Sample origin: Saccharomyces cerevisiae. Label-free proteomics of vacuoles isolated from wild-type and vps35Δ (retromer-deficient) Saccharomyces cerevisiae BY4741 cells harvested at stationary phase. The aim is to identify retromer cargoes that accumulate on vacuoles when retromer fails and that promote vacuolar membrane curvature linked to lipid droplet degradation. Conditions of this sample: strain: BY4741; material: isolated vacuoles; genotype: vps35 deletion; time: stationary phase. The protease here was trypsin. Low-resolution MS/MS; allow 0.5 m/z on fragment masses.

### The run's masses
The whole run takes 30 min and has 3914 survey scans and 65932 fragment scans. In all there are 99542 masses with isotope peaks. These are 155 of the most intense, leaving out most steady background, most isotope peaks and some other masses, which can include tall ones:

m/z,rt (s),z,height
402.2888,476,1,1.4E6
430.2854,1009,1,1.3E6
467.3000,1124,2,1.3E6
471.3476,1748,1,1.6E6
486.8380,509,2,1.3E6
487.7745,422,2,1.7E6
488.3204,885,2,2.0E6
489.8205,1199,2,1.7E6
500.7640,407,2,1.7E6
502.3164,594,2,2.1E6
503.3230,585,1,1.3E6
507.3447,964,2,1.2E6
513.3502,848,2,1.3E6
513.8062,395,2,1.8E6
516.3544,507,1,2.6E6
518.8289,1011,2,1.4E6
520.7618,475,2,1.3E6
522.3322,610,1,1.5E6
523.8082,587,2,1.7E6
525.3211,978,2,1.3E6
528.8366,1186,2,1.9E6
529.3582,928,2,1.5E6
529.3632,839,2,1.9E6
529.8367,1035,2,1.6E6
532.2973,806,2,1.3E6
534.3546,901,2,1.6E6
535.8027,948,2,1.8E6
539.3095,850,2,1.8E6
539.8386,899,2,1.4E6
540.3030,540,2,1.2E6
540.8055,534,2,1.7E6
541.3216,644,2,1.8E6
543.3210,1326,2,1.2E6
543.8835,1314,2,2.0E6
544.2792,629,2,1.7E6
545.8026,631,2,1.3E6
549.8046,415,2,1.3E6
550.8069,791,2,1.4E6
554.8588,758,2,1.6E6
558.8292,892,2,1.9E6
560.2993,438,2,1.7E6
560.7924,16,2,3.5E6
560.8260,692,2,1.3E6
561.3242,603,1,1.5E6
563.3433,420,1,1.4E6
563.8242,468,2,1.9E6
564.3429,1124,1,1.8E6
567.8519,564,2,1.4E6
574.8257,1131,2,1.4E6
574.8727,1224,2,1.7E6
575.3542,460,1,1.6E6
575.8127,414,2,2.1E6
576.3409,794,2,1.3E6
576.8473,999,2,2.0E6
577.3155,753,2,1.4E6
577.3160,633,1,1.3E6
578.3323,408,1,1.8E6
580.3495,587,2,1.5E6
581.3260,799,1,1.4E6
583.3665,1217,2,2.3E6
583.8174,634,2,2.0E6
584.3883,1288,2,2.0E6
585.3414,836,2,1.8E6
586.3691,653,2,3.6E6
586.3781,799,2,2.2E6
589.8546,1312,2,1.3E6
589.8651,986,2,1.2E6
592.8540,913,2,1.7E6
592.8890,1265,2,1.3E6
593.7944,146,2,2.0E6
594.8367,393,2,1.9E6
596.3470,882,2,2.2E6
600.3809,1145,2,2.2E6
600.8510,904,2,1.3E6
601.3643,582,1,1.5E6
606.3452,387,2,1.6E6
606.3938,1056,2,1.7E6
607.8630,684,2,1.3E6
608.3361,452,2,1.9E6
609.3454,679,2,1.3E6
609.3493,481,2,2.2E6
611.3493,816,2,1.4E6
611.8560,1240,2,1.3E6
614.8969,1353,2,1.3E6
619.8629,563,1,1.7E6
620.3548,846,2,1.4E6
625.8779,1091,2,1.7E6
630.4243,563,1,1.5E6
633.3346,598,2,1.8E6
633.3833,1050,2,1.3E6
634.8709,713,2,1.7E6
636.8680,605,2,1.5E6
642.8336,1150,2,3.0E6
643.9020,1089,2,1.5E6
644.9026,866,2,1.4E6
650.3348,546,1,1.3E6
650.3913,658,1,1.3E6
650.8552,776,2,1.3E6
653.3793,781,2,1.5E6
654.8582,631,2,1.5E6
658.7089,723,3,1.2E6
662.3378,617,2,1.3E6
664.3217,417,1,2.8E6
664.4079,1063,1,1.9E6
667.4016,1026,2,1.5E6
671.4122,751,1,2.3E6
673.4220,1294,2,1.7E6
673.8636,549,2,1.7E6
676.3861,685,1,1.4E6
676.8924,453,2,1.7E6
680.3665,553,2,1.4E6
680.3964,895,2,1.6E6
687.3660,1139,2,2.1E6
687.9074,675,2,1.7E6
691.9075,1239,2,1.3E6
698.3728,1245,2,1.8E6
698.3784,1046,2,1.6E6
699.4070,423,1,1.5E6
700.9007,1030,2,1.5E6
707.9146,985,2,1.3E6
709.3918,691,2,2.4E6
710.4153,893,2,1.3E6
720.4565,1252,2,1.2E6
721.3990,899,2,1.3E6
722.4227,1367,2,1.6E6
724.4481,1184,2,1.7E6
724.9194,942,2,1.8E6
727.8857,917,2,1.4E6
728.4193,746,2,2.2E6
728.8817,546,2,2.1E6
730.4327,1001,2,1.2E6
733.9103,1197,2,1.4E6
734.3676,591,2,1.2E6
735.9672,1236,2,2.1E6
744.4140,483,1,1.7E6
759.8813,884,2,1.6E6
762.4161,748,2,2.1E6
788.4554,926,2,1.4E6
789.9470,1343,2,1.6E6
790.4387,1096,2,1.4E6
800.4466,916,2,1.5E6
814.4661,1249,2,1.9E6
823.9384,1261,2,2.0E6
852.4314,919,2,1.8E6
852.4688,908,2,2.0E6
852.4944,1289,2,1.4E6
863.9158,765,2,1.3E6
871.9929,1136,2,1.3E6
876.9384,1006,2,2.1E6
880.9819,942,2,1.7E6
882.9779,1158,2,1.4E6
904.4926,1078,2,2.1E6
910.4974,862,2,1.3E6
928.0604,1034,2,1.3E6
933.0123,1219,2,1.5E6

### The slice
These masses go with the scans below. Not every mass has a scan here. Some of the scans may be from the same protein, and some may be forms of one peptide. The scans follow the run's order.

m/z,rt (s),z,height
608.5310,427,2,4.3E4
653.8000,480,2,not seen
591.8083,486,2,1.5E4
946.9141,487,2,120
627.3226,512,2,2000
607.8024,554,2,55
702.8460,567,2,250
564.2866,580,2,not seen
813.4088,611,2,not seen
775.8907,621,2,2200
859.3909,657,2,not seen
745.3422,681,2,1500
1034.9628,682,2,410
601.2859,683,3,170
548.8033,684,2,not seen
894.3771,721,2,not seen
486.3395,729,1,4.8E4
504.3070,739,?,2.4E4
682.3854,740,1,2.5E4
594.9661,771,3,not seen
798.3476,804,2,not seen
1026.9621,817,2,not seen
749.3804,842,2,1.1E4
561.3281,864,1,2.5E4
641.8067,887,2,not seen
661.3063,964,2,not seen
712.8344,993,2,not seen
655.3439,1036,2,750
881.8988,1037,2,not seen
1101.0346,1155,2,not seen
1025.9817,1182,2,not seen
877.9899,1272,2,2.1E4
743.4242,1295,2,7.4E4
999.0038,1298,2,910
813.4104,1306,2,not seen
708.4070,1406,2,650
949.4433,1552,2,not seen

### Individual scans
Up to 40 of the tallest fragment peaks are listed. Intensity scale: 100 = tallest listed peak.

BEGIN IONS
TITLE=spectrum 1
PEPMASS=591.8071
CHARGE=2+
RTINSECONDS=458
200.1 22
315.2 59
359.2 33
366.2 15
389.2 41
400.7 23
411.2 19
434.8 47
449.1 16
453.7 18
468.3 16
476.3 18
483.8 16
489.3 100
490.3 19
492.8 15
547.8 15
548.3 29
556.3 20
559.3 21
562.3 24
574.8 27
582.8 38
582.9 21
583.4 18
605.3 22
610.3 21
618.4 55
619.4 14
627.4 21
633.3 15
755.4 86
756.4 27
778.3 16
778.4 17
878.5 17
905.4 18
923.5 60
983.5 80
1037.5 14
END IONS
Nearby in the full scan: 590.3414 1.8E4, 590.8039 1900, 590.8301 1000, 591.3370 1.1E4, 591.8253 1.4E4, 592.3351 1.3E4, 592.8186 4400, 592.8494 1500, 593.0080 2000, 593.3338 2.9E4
Labelled peaks: b2 (200.1) | b3 (315.2) | b4-NH3 (411.2) | y7++ (434.8) | y4 (489.3) | y4 isotope (490.3) | b5-NH3 (548.3) | y9++ (556.3) | parent-H2O++ (582.8) | y5 (618.4) | y5 isotope (619.4) | y6 (755.4) | y6 isotope (756.4) | b7-NH3 (778.4) | b8-H2O (905.4) | b8 (923.5) | y8 (983.5)
Interpretation: AQDIHETQLK
Match probability: 99%

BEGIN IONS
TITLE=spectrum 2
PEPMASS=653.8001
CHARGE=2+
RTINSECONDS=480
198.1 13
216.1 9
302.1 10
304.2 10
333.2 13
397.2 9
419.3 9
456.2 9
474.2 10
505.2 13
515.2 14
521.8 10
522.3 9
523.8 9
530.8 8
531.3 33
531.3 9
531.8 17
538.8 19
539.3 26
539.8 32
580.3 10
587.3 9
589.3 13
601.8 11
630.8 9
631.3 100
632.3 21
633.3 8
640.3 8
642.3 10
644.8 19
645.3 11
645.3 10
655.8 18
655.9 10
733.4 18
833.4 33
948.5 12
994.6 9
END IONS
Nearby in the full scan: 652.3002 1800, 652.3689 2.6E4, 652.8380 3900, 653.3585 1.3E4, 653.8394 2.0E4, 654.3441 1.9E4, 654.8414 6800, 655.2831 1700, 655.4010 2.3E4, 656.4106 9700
Labelled peaks: none
Interpretation: unidentified

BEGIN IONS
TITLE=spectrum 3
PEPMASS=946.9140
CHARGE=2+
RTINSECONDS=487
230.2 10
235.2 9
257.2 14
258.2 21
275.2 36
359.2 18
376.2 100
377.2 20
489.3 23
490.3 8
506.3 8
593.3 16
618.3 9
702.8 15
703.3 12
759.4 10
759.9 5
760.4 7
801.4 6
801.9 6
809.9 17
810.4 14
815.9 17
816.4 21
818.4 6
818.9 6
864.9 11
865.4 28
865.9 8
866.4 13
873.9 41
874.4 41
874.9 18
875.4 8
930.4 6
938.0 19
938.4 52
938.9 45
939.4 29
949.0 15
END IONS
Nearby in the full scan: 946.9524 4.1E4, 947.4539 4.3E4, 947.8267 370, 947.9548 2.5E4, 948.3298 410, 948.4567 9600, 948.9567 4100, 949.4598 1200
Labelled peaks: a2 (235.2) | y2-H2O (257.2) | y2-NH3 (258.2) | y2 (275.2) | y3-NH3 (359.2) | y3 (376.2) | y3 isotope (377.2) | y4 or b4-NH3 (489.3) | b4 (506.3) | b5 (593.3) | y5 (618.3) | b12++ (702.8) | b13++ (759.4) | b14++ (809.9) | y14++ (815.9) | b15++ (873.9) | parent-H2O++ (938.0)
Interpretation: YVENSSQSHENEITQQ
Match probability: 99%

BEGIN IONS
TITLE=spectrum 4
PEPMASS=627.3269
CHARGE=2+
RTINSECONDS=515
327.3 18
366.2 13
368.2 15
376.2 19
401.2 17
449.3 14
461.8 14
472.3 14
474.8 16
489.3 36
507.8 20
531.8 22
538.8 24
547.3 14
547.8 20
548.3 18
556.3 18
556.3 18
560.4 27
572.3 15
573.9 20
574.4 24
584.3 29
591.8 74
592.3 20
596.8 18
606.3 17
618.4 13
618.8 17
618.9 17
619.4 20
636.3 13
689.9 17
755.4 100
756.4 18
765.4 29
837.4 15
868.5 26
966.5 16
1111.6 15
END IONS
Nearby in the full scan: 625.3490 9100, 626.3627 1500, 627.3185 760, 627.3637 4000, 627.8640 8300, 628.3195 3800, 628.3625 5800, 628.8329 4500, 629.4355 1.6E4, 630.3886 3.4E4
Compared with scan 1, this peptide measures about 71.04 Da heavier. Shared peaks include that scan's y4, y6 and y9++.
Labelled peaks: b4-H2O (368.2) | y4-NH3 (472.3) | y4 (489.3) | y9++ (556.3) | y10++ (591.8) | b6-NH3 (619.4) | b6 (636.3) | y6 (755.4) | y6 isotope (756.4) | b7 (765.4) | y7 (868.5) | y8-NH3 or a9 (966.5) | y9 (1111.6)
Interpretation: AAQDIHETQLK
Match probability: 99%

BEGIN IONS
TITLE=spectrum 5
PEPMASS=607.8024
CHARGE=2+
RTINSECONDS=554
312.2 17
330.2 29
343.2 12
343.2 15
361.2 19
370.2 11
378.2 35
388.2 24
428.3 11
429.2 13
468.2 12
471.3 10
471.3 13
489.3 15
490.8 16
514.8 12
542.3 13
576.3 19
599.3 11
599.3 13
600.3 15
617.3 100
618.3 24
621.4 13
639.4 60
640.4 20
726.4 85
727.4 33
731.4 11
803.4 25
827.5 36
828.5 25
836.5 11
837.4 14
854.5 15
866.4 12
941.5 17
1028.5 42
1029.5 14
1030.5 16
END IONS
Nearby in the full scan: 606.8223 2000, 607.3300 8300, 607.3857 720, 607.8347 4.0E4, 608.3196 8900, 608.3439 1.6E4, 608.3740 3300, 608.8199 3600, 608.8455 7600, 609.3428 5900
Labelled peaks: y3-H2O (312.2) | y3 (330.2) | b4-H2O (343.2) | b4 (361.2) | y4 (429.2) | b5-H2O (471.3) | b5 (489.3) | y10++ (514.8) | y5 (542.3) | b6 (576.3) | y6-H2O (621.4) | y6 (639.4) | y6 isotope (640.4) | y7 (726.4) | y7 isotope (727.4) | y8-H2O (836.5) | y8-NH3 (837.4) | y8 (854.5) | y9 (941.5) | y10 (1028.5) | y10 isotope (1029.5)
Interpretation: SVSSQSPIVHSS
Match probability: 99%

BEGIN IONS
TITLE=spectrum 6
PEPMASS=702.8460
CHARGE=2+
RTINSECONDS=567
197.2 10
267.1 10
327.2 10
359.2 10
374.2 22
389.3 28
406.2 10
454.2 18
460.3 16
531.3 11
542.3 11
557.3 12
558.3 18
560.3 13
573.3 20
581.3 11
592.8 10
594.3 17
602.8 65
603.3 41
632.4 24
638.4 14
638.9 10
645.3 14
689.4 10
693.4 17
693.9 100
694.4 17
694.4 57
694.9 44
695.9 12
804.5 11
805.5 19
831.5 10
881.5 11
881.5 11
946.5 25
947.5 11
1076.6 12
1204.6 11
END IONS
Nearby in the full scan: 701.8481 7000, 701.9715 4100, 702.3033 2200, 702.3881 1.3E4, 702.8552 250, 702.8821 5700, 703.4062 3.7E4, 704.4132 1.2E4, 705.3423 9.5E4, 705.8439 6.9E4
Labelled peaks: y3 (389.3) | b10++ (573.3) | y10++ (602.8) | y5 (632.4) | b6 (645.3) | parent-H2O++ (693.9) | y7 (831.5) | y8 (946.5) | y8 isotope (947.5) | y10 (1204.6)
Interpretation: SLEEDAKNEELK
Match probability: 99%

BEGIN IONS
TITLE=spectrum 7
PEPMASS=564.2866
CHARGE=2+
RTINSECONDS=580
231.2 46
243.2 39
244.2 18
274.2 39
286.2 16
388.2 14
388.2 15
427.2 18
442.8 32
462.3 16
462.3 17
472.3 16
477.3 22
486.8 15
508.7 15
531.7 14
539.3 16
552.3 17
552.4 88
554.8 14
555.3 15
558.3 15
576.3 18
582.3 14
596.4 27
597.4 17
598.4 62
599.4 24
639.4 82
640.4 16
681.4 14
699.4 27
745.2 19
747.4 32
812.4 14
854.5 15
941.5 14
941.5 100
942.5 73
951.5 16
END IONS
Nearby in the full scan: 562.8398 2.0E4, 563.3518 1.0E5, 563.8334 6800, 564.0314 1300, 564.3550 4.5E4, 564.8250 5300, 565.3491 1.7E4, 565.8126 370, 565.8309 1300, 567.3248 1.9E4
Compared with scan 5, this peptide measures about 87.03 Da lighter. The peaks in common include scan 5's b6. Moved by the same mass: scan 5's b4 to 274.2 (b3 here), y3 to 243.2 (y2 here), y6 to 552.4 (y5 here), y7 to 639.4 (y6 here), y9 to 854.5 (y8 here).
Labelled peaks: y2 (243.2) | b3 (274.2) | b5-NH3 (472.3) | y5 (552.4) | parent-H2O++ (555.3) | b6-H2O (558.3) | b6 (576.3) | y6 (639.4) | y6 isotope (640.4) | y8 (854.5) | y9 (941.5) | y9 isotope (942.5)
Interpretation: SVSSQSPIVHS
Match probability: 98%

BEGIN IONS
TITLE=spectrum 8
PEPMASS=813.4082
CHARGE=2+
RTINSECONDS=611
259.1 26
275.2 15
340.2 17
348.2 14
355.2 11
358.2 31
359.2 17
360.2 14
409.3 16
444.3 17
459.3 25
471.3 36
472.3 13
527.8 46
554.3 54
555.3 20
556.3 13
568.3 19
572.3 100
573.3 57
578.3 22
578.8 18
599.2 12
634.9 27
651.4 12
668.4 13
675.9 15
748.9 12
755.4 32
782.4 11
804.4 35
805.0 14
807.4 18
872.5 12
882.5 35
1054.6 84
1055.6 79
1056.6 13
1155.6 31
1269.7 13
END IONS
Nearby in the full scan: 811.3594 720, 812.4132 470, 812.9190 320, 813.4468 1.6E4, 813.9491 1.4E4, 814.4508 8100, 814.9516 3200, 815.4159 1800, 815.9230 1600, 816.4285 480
Labelled peaks: b2 (259.1) | b3-H2O (340.2) | b3 (358.2) | y3 (409.3) | b4 (471.3) | b4 isotope (472.3) | y10++ (527.8) | b5-H2O (554.3) | b5-H2O isotope (555.3) | b5 (572.3) | y11++ (578.3) | y12++ (634.9) | b6-H2O or y6-NH3 (651.4) | y6 (668.4) | y14++ (748.9) | y7 (755.4) | parent-H2O++ (804.4) | y10 (1054.6) | y11 (1155.6)
Interpretation: EEVLTPTTSASTPHR
Match probability: 99%

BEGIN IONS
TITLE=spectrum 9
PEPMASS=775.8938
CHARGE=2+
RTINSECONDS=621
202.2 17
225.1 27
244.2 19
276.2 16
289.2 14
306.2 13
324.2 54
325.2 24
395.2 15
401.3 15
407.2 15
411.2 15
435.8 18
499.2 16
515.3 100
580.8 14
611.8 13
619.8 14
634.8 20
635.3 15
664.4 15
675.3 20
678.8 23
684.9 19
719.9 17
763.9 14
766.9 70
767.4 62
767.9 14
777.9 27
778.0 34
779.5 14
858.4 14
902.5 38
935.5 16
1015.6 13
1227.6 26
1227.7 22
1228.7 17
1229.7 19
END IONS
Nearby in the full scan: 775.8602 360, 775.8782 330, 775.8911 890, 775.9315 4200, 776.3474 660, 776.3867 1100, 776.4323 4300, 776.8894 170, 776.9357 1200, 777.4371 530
Labelled peaks: b2 (225.1) | y2 (244.2) | b3-H2O (306.2) | b3 (324.2) | y4-NH3 (401.3) | y5 (515.3) | parent-H2O++ (766.9) | y9 (902.5) | b9 (935.5) | y10 (1015.6) | y12 (1227.6)
Interpretation: HSVPDLNTATPSSPK
Match probability: 99%

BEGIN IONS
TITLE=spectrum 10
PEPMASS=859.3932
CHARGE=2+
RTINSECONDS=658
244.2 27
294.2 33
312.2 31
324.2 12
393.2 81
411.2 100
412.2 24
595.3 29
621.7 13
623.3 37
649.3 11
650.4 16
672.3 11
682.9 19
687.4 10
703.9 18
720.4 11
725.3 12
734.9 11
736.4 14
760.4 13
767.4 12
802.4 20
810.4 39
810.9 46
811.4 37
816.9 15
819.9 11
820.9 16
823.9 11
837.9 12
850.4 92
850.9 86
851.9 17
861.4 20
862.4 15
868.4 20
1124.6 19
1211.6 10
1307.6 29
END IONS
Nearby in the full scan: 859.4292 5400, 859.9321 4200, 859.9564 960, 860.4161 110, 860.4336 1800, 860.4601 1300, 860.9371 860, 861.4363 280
Labelled peaks: y2 (244.2) | b3-H2O (294.2) | b3 (312.2) | b4-H2O (393.2) | b4 (411.2) | b4 isotope (412.2) | y5 (595.3) | b6 (623.3) | y13++ (703.9) | b7 (736.4) | y7 (767.4) | parent-H3PO4++ (810.4) | y8 (868.4) | y12 (1307.6)
Interpretation: SHSVPDLNTATPS[Phospho]SPK
Match probability: 55%
Other candidates: SHSVPDLNTAT[Phospho]PSSPK, 15%; SHSVPDLNT[Phospho]ATPSSPK, 10%; SHSVPDLNTATPSS[Phospho]PK, 5%
Too few site-determining ions to place the modification firmly.

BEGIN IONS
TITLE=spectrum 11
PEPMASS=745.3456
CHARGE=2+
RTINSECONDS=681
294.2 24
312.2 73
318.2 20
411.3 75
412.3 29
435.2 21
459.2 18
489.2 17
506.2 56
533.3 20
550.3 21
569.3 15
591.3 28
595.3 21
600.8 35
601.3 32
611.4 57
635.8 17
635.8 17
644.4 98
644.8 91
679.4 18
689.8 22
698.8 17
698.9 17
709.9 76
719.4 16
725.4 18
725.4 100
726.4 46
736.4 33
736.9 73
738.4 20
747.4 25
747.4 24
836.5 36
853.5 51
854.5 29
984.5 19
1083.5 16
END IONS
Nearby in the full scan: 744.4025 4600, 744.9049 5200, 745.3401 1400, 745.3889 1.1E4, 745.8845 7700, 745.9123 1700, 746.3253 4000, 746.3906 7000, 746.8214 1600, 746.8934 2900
Labelled peaks: y2-H2O (294.2) | y2 (312.2) | y3 (411.3) | y3 isotope (412.3) | b5-NH3 (489.2) | b5 (506.2) | y9++ (550.3) | y10++ (600.8) | y5 (611.4) | y11++ (644.4) | y12++ (709.9) | y6 (725.4) | y6 isotope (726.4) | parent-H2O++ (736.4) | b7-H2O (747.4) | y7 (853.5) | y7 isotope (854.5) | y8 (984.5)
Interpretation: AMSTDMQNSIVHR
Match probability: 99%

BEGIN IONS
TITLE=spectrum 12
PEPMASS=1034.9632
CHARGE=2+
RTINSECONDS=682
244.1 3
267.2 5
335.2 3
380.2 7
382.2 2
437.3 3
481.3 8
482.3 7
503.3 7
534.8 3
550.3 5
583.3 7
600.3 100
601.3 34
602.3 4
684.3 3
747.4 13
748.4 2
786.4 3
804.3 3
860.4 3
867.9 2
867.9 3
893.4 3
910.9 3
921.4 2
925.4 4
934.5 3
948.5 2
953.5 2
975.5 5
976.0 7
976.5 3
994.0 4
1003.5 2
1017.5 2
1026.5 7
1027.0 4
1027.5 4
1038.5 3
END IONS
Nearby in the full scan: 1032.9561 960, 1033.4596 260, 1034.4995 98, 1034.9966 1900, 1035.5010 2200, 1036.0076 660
Labelled peaks: y3 (335.2) | b3 (382.2) | y5 (503.3) | b5 (550.3) | y6-NH3 (583.3) | y6 (600.3) | y6 isotope (601.3) | y7 (747.4) | y7 isotope (748.4) | y8 (860.4) | b9 (948.5)
Interpretation: EDHPAPATESSSLM[Oxidation]PPANTT
Match probability: 90%

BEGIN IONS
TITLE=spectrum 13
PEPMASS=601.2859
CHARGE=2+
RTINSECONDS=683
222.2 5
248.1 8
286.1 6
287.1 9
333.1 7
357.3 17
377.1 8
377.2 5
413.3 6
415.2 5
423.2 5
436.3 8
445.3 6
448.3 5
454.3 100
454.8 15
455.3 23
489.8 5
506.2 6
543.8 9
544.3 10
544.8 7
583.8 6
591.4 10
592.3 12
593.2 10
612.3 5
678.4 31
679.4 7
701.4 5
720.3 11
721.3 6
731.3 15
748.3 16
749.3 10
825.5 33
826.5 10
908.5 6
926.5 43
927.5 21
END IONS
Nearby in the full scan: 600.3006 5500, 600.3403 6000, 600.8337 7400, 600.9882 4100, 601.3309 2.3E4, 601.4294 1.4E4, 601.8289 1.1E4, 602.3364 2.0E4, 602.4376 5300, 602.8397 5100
Labelled peaks: a2 (248.1) | y3 (357.3) | b3 (377.1) | y7++ (413.3) | b7++ (423.2) | y4-H2O (436.3) | y4 (454.3) | y8-H2O++ (454.8) | b4-H2O (506.2) | y9++ (543.8) | y5 (591.4) | parent-H2O++ (592.3) | y6 (678.4) | y6 isotope (679.4) | a6 (720.3) | b6 (748.3) | b6 isotope (749.3) | y7 (825.5) | y7 isotope (826.5) | y8-H2O (908.5) | y8 (926.5) | y8 isotope (927.5)
Interpretation: DC[Carbamidomethyl]TFSHPPLK
Match probability: 99%

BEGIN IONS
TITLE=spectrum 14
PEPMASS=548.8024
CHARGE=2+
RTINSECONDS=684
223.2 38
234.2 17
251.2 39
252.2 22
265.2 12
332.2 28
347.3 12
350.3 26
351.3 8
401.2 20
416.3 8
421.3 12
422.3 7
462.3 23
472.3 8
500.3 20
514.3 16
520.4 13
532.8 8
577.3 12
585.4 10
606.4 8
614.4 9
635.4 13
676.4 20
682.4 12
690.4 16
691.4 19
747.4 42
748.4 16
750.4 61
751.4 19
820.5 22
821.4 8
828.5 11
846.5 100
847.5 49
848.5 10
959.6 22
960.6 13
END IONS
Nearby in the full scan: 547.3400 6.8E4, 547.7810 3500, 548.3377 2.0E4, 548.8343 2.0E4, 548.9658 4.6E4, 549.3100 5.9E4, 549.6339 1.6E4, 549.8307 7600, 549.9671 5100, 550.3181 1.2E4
Labelled peaks: a2 (223.2) | y2 (234.2) | b2 (251.2) | b3-H2O (332.2) | y3 (347.3) | b3 (350.3) | b3 isotope (351.3) | b4 (421.3) | y4 (462.3) | b5 (520.4) | y5 (577.3) | b6 (635.4) | y6 (676.4) | y7 (747.4) | y7 isotope (748.4) | b7 (750.4) | b7 isotope (751.4) | y8-H2O (828.5) | y8 (846.5) | y8 isotope (847.5) | y9 (959.6) | y9 isotope (960.6)
Interpretation: HIVAVDDISK
Match probability: 99%

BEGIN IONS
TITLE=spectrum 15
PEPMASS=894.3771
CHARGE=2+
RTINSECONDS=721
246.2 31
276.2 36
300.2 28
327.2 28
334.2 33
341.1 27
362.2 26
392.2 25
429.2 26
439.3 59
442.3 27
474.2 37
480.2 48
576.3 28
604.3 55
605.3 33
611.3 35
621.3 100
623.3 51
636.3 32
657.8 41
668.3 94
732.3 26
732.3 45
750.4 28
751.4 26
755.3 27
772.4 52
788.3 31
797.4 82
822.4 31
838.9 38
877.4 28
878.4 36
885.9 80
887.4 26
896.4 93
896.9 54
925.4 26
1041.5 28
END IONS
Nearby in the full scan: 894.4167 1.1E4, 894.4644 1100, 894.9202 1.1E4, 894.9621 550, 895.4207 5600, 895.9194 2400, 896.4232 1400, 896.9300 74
Labelled peaks: y2 (276.2) | y3 (439.3) | b4 (474.2) | b5-NH3 (604.3) | y5 (611.3) | b5 (621.3) | y11++ (657.8) | y6 (668.3) | b6-NH3 (732.3) | y13++ (772.4) | y7 (797.4) | y8 (925.4)
Interpretation: IMDNFQNQEGGDYEK
Match probability: 99%

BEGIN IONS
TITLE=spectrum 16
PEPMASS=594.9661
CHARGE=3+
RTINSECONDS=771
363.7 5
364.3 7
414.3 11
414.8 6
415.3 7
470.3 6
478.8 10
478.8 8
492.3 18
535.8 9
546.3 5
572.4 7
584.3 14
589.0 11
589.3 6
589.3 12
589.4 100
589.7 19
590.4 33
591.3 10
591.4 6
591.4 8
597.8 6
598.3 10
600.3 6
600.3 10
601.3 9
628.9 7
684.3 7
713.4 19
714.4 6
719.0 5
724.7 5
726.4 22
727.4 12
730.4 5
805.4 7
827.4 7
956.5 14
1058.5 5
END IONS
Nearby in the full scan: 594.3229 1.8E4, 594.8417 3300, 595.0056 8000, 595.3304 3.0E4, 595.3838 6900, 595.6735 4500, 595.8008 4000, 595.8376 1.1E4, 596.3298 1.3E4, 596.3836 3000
Labelled peaks: y6++ (363.7) | b8++ or y8++ (478.8) | y4 (492.3) | y9++ (535.8) | y5 (589.4) | b10++ (597.8) | b5 (600.3) | b6 (713.4) | b6 isotope (714.4) | y6 (726.4) | y6 isotope (727.4) | y8 or b8 (956.5)
Interpretation: ERQDAINETHPFGIR
Match probability: 99%

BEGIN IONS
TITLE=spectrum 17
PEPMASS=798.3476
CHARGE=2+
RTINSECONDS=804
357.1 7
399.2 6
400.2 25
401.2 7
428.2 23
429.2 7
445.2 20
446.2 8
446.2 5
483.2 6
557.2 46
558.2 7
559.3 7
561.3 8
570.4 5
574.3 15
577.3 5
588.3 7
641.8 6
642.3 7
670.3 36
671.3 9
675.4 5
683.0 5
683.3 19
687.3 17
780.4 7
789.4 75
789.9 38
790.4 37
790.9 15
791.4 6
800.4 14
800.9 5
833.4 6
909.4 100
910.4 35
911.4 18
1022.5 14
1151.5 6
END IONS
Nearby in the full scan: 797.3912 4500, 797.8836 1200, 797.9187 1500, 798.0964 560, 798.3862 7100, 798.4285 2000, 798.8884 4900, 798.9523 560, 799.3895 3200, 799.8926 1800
Labelled peaks: b4-NH3 (428.2) | b4-NH3 isotope (429.2) | b4 (445.2) | b4 isotope (446.2) | b5-NH3 (557.2) | b5-NH3 isotope (558.2) | b5 (574.3) | b6-NH3 (670.3) | b6-NH3 isotope (671.3) | y6 (683.3) | b6 (687.3) | parent-H2O++ (789.4) | y8 (909.4) | y8 isotope (910.4) | y9 (1022.5) | y10 (1151.5)
Interpretation: QC[Carbamidomethyl]GVELPEGGYC[Carbamidomethyl]AR
Match probability: 90%

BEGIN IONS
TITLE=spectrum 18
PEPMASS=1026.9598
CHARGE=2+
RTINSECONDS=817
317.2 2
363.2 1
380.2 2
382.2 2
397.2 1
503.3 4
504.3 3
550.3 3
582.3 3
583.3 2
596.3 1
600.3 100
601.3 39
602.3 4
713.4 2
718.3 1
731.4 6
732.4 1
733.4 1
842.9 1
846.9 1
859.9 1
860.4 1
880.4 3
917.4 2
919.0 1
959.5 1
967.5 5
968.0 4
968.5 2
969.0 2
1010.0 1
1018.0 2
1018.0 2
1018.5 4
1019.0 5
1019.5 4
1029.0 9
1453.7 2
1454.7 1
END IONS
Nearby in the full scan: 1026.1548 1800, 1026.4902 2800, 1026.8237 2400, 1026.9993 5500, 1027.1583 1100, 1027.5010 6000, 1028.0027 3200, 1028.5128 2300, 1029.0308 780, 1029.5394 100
Against scan 12, this peptide measures about 16.01 Da lighter. The peaks in common include scan 12's b3, b5, y5 and y6. Moved by the same mass: scan 12's y7 to 731.4.
Labelled peaks: y3-H2O (317.2) | b3 (382.2) | y5 (503.3) | b5 (550.3) | y6-H2O (582.3) | y6 (600.3) | y6 isotope (601.3) | b7 (718.3) | y7 (731.4) | y7 isotope (732.4) | b19++ (967.5) | parent-H2O++ (1018.0) | b14 (1453.7) | b14 isotope (1454.7)
Interpretation: EDHPAPATESSSLMPPANTT
Match probability: 90%

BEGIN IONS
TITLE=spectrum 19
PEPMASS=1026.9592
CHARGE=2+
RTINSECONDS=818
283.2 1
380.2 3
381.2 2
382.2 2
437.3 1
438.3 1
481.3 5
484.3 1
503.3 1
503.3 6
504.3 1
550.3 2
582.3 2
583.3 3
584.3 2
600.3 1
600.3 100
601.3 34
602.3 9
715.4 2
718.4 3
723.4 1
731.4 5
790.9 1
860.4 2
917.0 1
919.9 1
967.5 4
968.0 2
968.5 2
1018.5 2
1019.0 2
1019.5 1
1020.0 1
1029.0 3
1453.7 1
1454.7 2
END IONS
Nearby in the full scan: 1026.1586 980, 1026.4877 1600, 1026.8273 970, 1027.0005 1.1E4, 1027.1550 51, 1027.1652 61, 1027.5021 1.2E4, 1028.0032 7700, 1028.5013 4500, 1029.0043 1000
Same precursor as scan 18 and at about the same time. Recurring here: scan 18's b5, b7, b14, b19++, y5, y6 and y7.
Labelled peaks: y5 (503.3) | y5 isotope (504.3) | b5 (550.3) | y6-H2O (582.3) | y6-NH3 (583.3) | y6-NH3 isotope (584.3) | y6 (600.3) | y6 isotope (601.3) | b7 (718.4) | y7 (731.4) | b19++ (967.5) | b14 (1453.7)
Interpretation: EDHPAPATESSSLMPPANTT
Match probability: 90%

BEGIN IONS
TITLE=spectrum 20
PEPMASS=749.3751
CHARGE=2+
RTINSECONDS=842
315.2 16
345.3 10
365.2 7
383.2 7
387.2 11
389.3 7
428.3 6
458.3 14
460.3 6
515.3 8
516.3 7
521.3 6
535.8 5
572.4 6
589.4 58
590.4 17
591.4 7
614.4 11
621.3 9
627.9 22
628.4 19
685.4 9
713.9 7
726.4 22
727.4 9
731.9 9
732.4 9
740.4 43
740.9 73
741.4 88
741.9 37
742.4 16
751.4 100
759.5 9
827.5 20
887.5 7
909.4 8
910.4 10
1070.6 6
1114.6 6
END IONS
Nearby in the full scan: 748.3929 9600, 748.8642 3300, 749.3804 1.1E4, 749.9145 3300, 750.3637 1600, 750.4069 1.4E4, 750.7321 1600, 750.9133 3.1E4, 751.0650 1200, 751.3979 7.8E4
Compared with scan 16, this peptide measures about 285.14 Da lighter. Shared peaks include scan 16's y5, y6 and y9++. Shifted by that mass: scan 16's b5 to 315.2 (b3 here), b6 to 428.3 (b4 here).
Labelled peaks: b3 (315.2) | y3 (345.3) | b4 (428.3) | y9++ (535.8) | y5-NH3 (572.4) | y5 (589.4) | y5 isotope (590.4) | y11++ (627.9) | y12++ (685.4) | y6 (726.4) | y6 isotope (727.4) | parent-H2O++ (740.4) | y7 (827.5) | b8 (909.4) | y9 (1070.6)
Interpretation: QDAINETHPFGIR
Match probability: 99%

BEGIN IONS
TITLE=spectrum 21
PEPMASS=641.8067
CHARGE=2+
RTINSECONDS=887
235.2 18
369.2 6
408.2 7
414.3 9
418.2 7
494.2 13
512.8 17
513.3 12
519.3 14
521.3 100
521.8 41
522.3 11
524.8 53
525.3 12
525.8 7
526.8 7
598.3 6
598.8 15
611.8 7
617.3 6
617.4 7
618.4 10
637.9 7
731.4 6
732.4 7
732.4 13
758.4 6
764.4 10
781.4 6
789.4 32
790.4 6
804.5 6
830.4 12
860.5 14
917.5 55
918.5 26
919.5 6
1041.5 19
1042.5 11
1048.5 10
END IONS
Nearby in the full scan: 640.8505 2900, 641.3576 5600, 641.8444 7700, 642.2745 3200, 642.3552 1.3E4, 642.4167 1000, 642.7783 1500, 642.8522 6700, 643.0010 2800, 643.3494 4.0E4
Labelled peaks: b2 (235.2) | b5 (494.2) | y5 (519.3) | y11++ (524.8) | y12++ (598.3) | y6 (618.4) | y7 (732.4) | b8 (764.4) | y8 (789.4) | y8 isotope (790.4) | y9 (860.5) | y10 (917.5) | y10 isotope (918.5) | y11 (1048.5)
Interpretation: SFMGAGNVDISGK
Match probability: 99%

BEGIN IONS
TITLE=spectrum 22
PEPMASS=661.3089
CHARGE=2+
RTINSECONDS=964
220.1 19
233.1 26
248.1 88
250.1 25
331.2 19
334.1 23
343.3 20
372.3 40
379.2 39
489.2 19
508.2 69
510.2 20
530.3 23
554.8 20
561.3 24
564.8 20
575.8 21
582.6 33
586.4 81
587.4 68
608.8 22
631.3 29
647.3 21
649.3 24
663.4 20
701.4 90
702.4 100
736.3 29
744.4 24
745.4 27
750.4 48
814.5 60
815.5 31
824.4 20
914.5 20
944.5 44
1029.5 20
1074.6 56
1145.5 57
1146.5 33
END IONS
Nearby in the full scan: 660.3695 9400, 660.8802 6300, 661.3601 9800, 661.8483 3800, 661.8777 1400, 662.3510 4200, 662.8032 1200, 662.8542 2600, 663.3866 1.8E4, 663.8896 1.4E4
Labelled peaks: a2 (220.1) | b2 (248.1) | y3 (331.2) | b3 (379.2) | y5 (489.2) | b4 (508.2) | y6 (586.4) | y11-H2O++ (608.8) | y7 (701.4) | b6 (736.3) | y8 (814.5) | y8 isotope (815.5) | y10 (1074.6)
Interpretation: SC[Carbamidomethyl]MEIDPSAALK
Match probability: 99%

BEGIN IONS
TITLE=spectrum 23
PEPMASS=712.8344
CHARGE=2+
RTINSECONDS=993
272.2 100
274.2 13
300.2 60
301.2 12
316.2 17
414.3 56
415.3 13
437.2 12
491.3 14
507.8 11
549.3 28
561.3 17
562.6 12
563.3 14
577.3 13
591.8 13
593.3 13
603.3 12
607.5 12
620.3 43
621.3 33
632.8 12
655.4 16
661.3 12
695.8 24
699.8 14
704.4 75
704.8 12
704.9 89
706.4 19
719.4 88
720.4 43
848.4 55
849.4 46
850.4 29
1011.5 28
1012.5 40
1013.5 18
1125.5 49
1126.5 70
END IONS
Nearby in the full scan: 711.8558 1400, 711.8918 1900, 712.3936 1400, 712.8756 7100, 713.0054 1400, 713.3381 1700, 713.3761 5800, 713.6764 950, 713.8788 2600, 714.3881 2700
Labelled peaks: a2 (272.2) | b2 (300.2) | b3 (414.3) | b3 isotope (415.3) | y4 (491.3) | a4 (549.3) | y9++ (563.3) | b4 (577.3) | y5-NH3 (603.3) | y5 (620.3) | b5 (706.4) | y6 (719.4) | y6 isotope (720.4) | y7 (848.4) | y8 (1011.5) | y9 (1125.5)
Interpretation: WINYEVEMANR
Match probability: 99%

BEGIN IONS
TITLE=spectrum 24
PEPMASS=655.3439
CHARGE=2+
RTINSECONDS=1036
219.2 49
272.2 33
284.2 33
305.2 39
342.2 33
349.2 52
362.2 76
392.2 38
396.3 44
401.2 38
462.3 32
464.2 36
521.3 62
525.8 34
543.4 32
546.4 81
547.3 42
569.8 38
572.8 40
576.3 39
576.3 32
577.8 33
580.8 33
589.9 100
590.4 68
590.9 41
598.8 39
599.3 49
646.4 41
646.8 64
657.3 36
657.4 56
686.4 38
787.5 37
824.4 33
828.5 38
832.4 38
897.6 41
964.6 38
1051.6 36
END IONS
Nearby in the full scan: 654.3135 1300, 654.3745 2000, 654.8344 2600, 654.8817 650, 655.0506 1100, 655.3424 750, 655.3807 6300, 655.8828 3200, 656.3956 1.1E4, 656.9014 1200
Labelled peaks: y3 (362.2) | y5 (546.4) | y10++ (589.9) | parent-H2O++ (646.4)
Interpretation: MKFEDLLATNK
Match probability: 90%

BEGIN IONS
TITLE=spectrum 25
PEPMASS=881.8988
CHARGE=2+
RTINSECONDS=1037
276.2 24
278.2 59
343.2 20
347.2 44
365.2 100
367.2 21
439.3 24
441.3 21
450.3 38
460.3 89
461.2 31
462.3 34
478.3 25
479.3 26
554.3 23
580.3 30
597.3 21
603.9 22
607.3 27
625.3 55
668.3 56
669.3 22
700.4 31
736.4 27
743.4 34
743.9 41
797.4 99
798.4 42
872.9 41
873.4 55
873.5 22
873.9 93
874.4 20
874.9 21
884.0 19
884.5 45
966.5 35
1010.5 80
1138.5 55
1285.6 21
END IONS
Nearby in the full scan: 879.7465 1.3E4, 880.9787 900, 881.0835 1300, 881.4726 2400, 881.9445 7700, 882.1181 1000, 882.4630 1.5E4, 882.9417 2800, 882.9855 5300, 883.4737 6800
Labelled peaks: y2 (276.2) | b2 (278.2) | b3-H2O (347.2) | b3 (365.2) | y3 (439.3) | a4 (450.3) | b4-H2O (460.3) | b4-H2O isotope (461.2) | b4 (478.3) | y4 (554.3) | a5 (597.3) | b5-H2O (607.3) | b5 (625.3) | y5 (668.3) | y5 isotope (669.3) | b6-NH3 (736.4) | y12++ (743.4) | y6 (797.4) | y6 isotope (798.4) | parent-H2O++ (872.9) | b8 (966.5) | y8 (1010.5) | y9 (1138.5) | y10 (1285.6)
Interpretation: YNSLFQNVENDYEK
Match probability: 99%

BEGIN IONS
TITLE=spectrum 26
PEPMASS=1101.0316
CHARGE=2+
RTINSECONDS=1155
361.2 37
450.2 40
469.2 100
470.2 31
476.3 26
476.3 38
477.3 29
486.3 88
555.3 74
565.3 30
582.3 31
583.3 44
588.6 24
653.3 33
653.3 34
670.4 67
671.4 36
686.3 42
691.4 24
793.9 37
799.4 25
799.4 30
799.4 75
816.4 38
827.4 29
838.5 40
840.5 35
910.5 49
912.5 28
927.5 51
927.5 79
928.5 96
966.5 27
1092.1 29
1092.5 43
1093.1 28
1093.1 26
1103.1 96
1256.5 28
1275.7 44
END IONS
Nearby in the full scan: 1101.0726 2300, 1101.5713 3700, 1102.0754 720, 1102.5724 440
Labelled peaks: y3 (361.2) | b4-NH3 (469.2) | b4-NH3 isotope (470.2) | y4 (476.3) | b4 (486.3) | b5-NH3 (582.3) | b6-NH3 (653.3) | b6 (670.4) | b6 isotope (671.4) | b7 (799.4) | b8-NH3 (910.5) | b8 (927.5) | parent-H2O++ (1092.1)
Interpretation: QLDELAEQPPDQFTLDDVK
Match probability: 90%

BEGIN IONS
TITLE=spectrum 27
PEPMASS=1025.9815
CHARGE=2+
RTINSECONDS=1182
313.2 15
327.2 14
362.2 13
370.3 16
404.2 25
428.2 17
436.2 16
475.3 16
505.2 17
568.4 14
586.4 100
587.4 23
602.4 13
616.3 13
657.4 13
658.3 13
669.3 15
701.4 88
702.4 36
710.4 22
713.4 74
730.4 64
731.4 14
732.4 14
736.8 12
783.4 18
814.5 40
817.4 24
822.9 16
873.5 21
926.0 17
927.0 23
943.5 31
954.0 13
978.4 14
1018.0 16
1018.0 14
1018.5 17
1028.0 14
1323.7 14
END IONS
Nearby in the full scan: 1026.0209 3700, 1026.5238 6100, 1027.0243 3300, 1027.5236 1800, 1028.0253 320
Against scan 22, this peptide measures about 729.35 Da heavier. The peaks in common include that scan's y6, y7 and y8.
Labelled peaks: y3-H2O (313.2) | a5 (475.3) | y6-H2O (568.4) | y6 (586.4) | y6 isotope (587.4) | y7 (701.4) | y7 isotope (702.4) | b7-NH3 (713.4) | b7 (730.4) | b7 isotope (731.4) | y8 (814.5) | b8 (817.4) | y15-H2O++ (822.9) | y17++ (926.0) | y9 (943.5)
Interpretation: VTGMNNLSC[Carbamidomethyl]MEIDPSAALK
Match probability: 90%

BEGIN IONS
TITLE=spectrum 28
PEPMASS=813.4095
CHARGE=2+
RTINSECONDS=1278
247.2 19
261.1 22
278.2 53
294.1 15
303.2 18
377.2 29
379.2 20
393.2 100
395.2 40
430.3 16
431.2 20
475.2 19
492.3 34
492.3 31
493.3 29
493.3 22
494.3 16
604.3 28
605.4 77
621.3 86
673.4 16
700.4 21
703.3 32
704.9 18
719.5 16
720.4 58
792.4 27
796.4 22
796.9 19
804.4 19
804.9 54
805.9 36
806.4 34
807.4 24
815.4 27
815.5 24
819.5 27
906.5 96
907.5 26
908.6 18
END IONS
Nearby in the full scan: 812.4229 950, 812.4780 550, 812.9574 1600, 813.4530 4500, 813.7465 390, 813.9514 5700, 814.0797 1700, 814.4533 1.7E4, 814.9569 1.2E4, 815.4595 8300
Labelled peaks: b2-NH3 (261.1) | b2 (278.2) | b3 (377.2) | y3 (393.2) | b4-NH3 or y4-NH3 (475.2) | y4 (492.3) | b5-NH3 (604.3) | y5 (605.4) | b5 (621.3) | y6-H2O (700.4) | b6-NH3 (703.3) | b6 (720.4) | parent-H2O++ (804.4) | y7 (819.5) | y8 (906.5) | y8 isotope (907.5)
Interpretation: YNVDEVSTILVMSR
Match probability: 99%

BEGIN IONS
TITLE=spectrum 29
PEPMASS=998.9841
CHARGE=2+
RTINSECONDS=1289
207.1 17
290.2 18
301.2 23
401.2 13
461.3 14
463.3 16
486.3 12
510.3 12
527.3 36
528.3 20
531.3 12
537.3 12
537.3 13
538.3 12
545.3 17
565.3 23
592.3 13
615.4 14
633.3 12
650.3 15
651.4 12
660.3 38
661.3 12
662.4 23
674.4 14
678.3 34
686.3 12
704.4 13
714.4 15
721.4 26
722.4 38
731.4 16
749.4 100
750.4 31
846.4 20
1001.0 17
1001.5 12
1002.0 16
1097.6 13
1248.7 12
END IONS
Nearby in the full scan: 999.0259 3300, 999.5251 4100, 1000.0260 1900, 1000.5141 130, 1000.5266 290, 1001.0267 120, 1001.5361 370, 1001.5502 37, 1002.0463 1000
Labelled peaks: y3 (301.2) | y5-NH3 (510.3) | y5 (527.3) | a5 (537.3) | b5 (565.3) | a6 (650.3) | b6-H2O or y12++ (660.3) | y6 (674.4) | b6 (678.3) | a7 (721.4) | b7-H2O (731.4) | b7 (749.4) | b7 isotope (750.4) | b8 (846.4) | y11 (1248.7)
Interpretation: SNSFELAPSIYNFPEPGK
Match probability: 90%

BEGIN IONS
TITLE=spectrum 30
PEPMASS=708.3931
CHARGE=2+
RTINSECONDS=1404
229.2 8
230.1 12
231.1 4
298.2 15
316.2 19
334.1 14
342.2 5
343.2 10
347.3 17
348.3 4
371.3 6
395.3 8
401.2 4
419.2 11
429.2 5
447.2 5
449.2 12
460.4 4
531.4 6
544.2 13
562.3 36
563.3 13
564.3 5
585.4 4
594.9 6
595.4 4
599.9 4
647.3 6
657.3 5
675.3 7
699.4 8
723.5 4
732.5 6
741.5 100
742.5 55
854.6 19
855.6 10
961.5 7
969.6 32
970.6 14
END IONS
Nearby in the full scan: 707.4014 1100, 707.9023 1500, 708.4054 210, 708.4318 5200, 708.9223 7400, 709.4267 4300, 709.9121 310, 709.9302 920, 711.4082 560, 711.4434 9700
Labelled peaks: b2 (229.2) | b3-H2O (298.2) | b3 (316.2) | y3 (347.3) | y7++ (371.3) | a4 (419.2) | b4-H2O (429.2) | b4 (447.2) | y4 (460.4) | y5 (531.4) | b5-H2O (544.2) | b5 (562.3) | b5 isotope (563.3) | y11-H2O++ (585.4) | a6 (647.3) | b6-H2O (657.3) | b6 (675.3) | parent-H2O++ (699.4) | y7-H2O (723.5) | y7 (741.5) | y7 isotope (742.5) | y8 (854.6) | y8 isotope (855.6) | y9 (969.6) | y9 isotope (970.6)
Interpretation: LDSMDIPLAISLK
Match probability: 99%

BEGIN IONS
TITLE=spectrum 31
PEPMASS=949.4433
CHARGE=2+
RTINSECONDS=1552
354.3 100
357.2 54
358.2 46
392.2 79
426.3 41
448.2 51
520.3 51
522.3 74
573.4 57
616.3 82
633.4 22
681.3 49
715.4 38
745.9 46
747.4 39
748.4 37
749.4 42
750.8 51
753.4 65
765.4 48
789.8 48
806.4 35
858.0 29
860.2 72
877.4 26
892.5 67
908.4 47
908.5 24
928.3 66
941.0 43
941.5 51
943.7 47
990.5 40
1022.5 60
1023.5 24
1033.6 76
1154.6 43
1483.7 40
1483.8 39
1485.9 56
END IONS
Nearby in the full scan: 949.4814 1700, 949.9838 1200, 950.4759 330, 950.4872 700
Labelled peaks: y3 (354.3) | b3 (392.2) | b4 (520.3) | y5 (616.3) | b5 (633.4) | b7 (877.4) | y7 (908.4) | b8 (990.5)
Interpretation: YLDQIDELYEDFHVV
Match probability: 99%

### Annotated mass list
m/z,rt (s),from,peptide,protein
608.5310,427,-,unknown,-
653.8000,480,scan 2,unknown,-
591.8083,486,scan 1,AQDIHETQLK,VNX1
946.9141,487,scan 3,YVENSSQSHENEITQQ,VNX1
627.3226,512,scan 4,AAQDIHETQLK,VNX1
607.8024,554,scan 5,SVSSQSPIVHSS,VNX1
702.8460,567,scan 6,SLEEDAKNEELK,TRS33
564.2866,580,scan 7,SVSSQSPIVHS,VNX1
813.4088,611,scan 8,EEVLTPTTSASTPHR,VNX1
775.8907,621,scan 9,HSVPDLNTATPSSPK,VNX1
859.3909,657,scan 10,SHSVPDLNTATPS[Phospho]SPK (site uncertain),VNX1
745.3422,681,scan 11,AMSTDMQNSIVHR,TIP20
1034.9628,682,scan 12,EDHPAPATESSSLM[Oxidation]PPANTT,VNX1
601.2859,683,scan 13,DC[Carbamidomethyl]TFSHPPLK,VNX1
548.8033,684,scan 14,HIVAVDDISK,IES3
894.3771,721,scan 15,IMDNFQNQEGGDYEK,ECM38
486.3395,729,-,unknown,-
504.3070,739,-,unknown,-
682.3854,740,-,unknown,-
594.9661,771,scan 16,ERQDAINETHPFGIR,VNX1
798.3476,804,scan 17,QC[Carbamidomethyl]GVELPEGGYC[Carbamidomethyl]AR,SGF73
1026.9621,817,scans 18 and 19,EDHPAPATESSSLMPPANTT,VNX1
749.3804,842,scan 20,QDAINETHPFGIR,VNX1
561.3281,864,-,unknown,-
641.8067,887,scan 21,SFMGAGNVDISGK,GET3
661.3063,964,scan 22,SC[Carbamidomethyl]MEIDPSAALK,GET3
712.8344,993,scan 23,WINYEVEMANR,TIP20
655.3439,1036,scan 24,MKFEDLLATNK,IES3
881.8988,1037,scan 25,YNSLFQNVENDYEK,TIP20
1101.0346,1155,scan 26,QLDELAEQPPDQFTLDDVK,TIP20
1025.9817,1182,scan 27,VTGMNNLSC[Carbamidomethyl]MEIDPSAALK,GET3
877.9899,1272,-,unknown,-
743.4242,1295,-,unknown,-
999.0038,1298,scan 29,SNSFELAPSIYNFPEPGK,ECM38
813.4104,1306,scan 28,YNVDEVSTILVMSR,ORC5
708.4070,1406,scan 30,LDSMDIPLAISLK,TIP20
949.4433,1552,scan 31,YLDQIDELYEDFHVV,GET3

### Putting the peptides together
- Scans 1, 3, 4, 5, 7, 8, 9, 10, 12, 13, 16, 18, 19 and 20: 12 peptides of Low affinity vacuolar monovalent cation/H(+) antiporter (VNX1, P42839). These scans cover residues 22-36, 73-84, 108-123, 190-204, 221-231, 344-363, 453-468 and 666-675 of its 908 residues.
- Scans 11, 23, 25, 26 and 30: 5 peptides of Protein transport protein TIP20 (TIP20, P33891). These scans cover residues 101-119, 364-374, 495-521 and 574-586 of its 701 residues.
- Scans 14 and 24: 2 peptides of Ino eighty subunit 3 (IES3, Q12345). These scans cover residues 1-11 and 79-88 of its 250 residues.
- Scans 15 and 29: 2 peptides of Glutathione hydrolase proenzyme (ECM38, Q05902). These scans cover residues 378-392 and 519-536 of its 660 residues.
- Scans 21, 22, 27 and 31: 4 peptides of ATPase GET3 (GET3, Q12154). These scans cover residues 77-95, 203-215 and 298-312 of its 354 residues.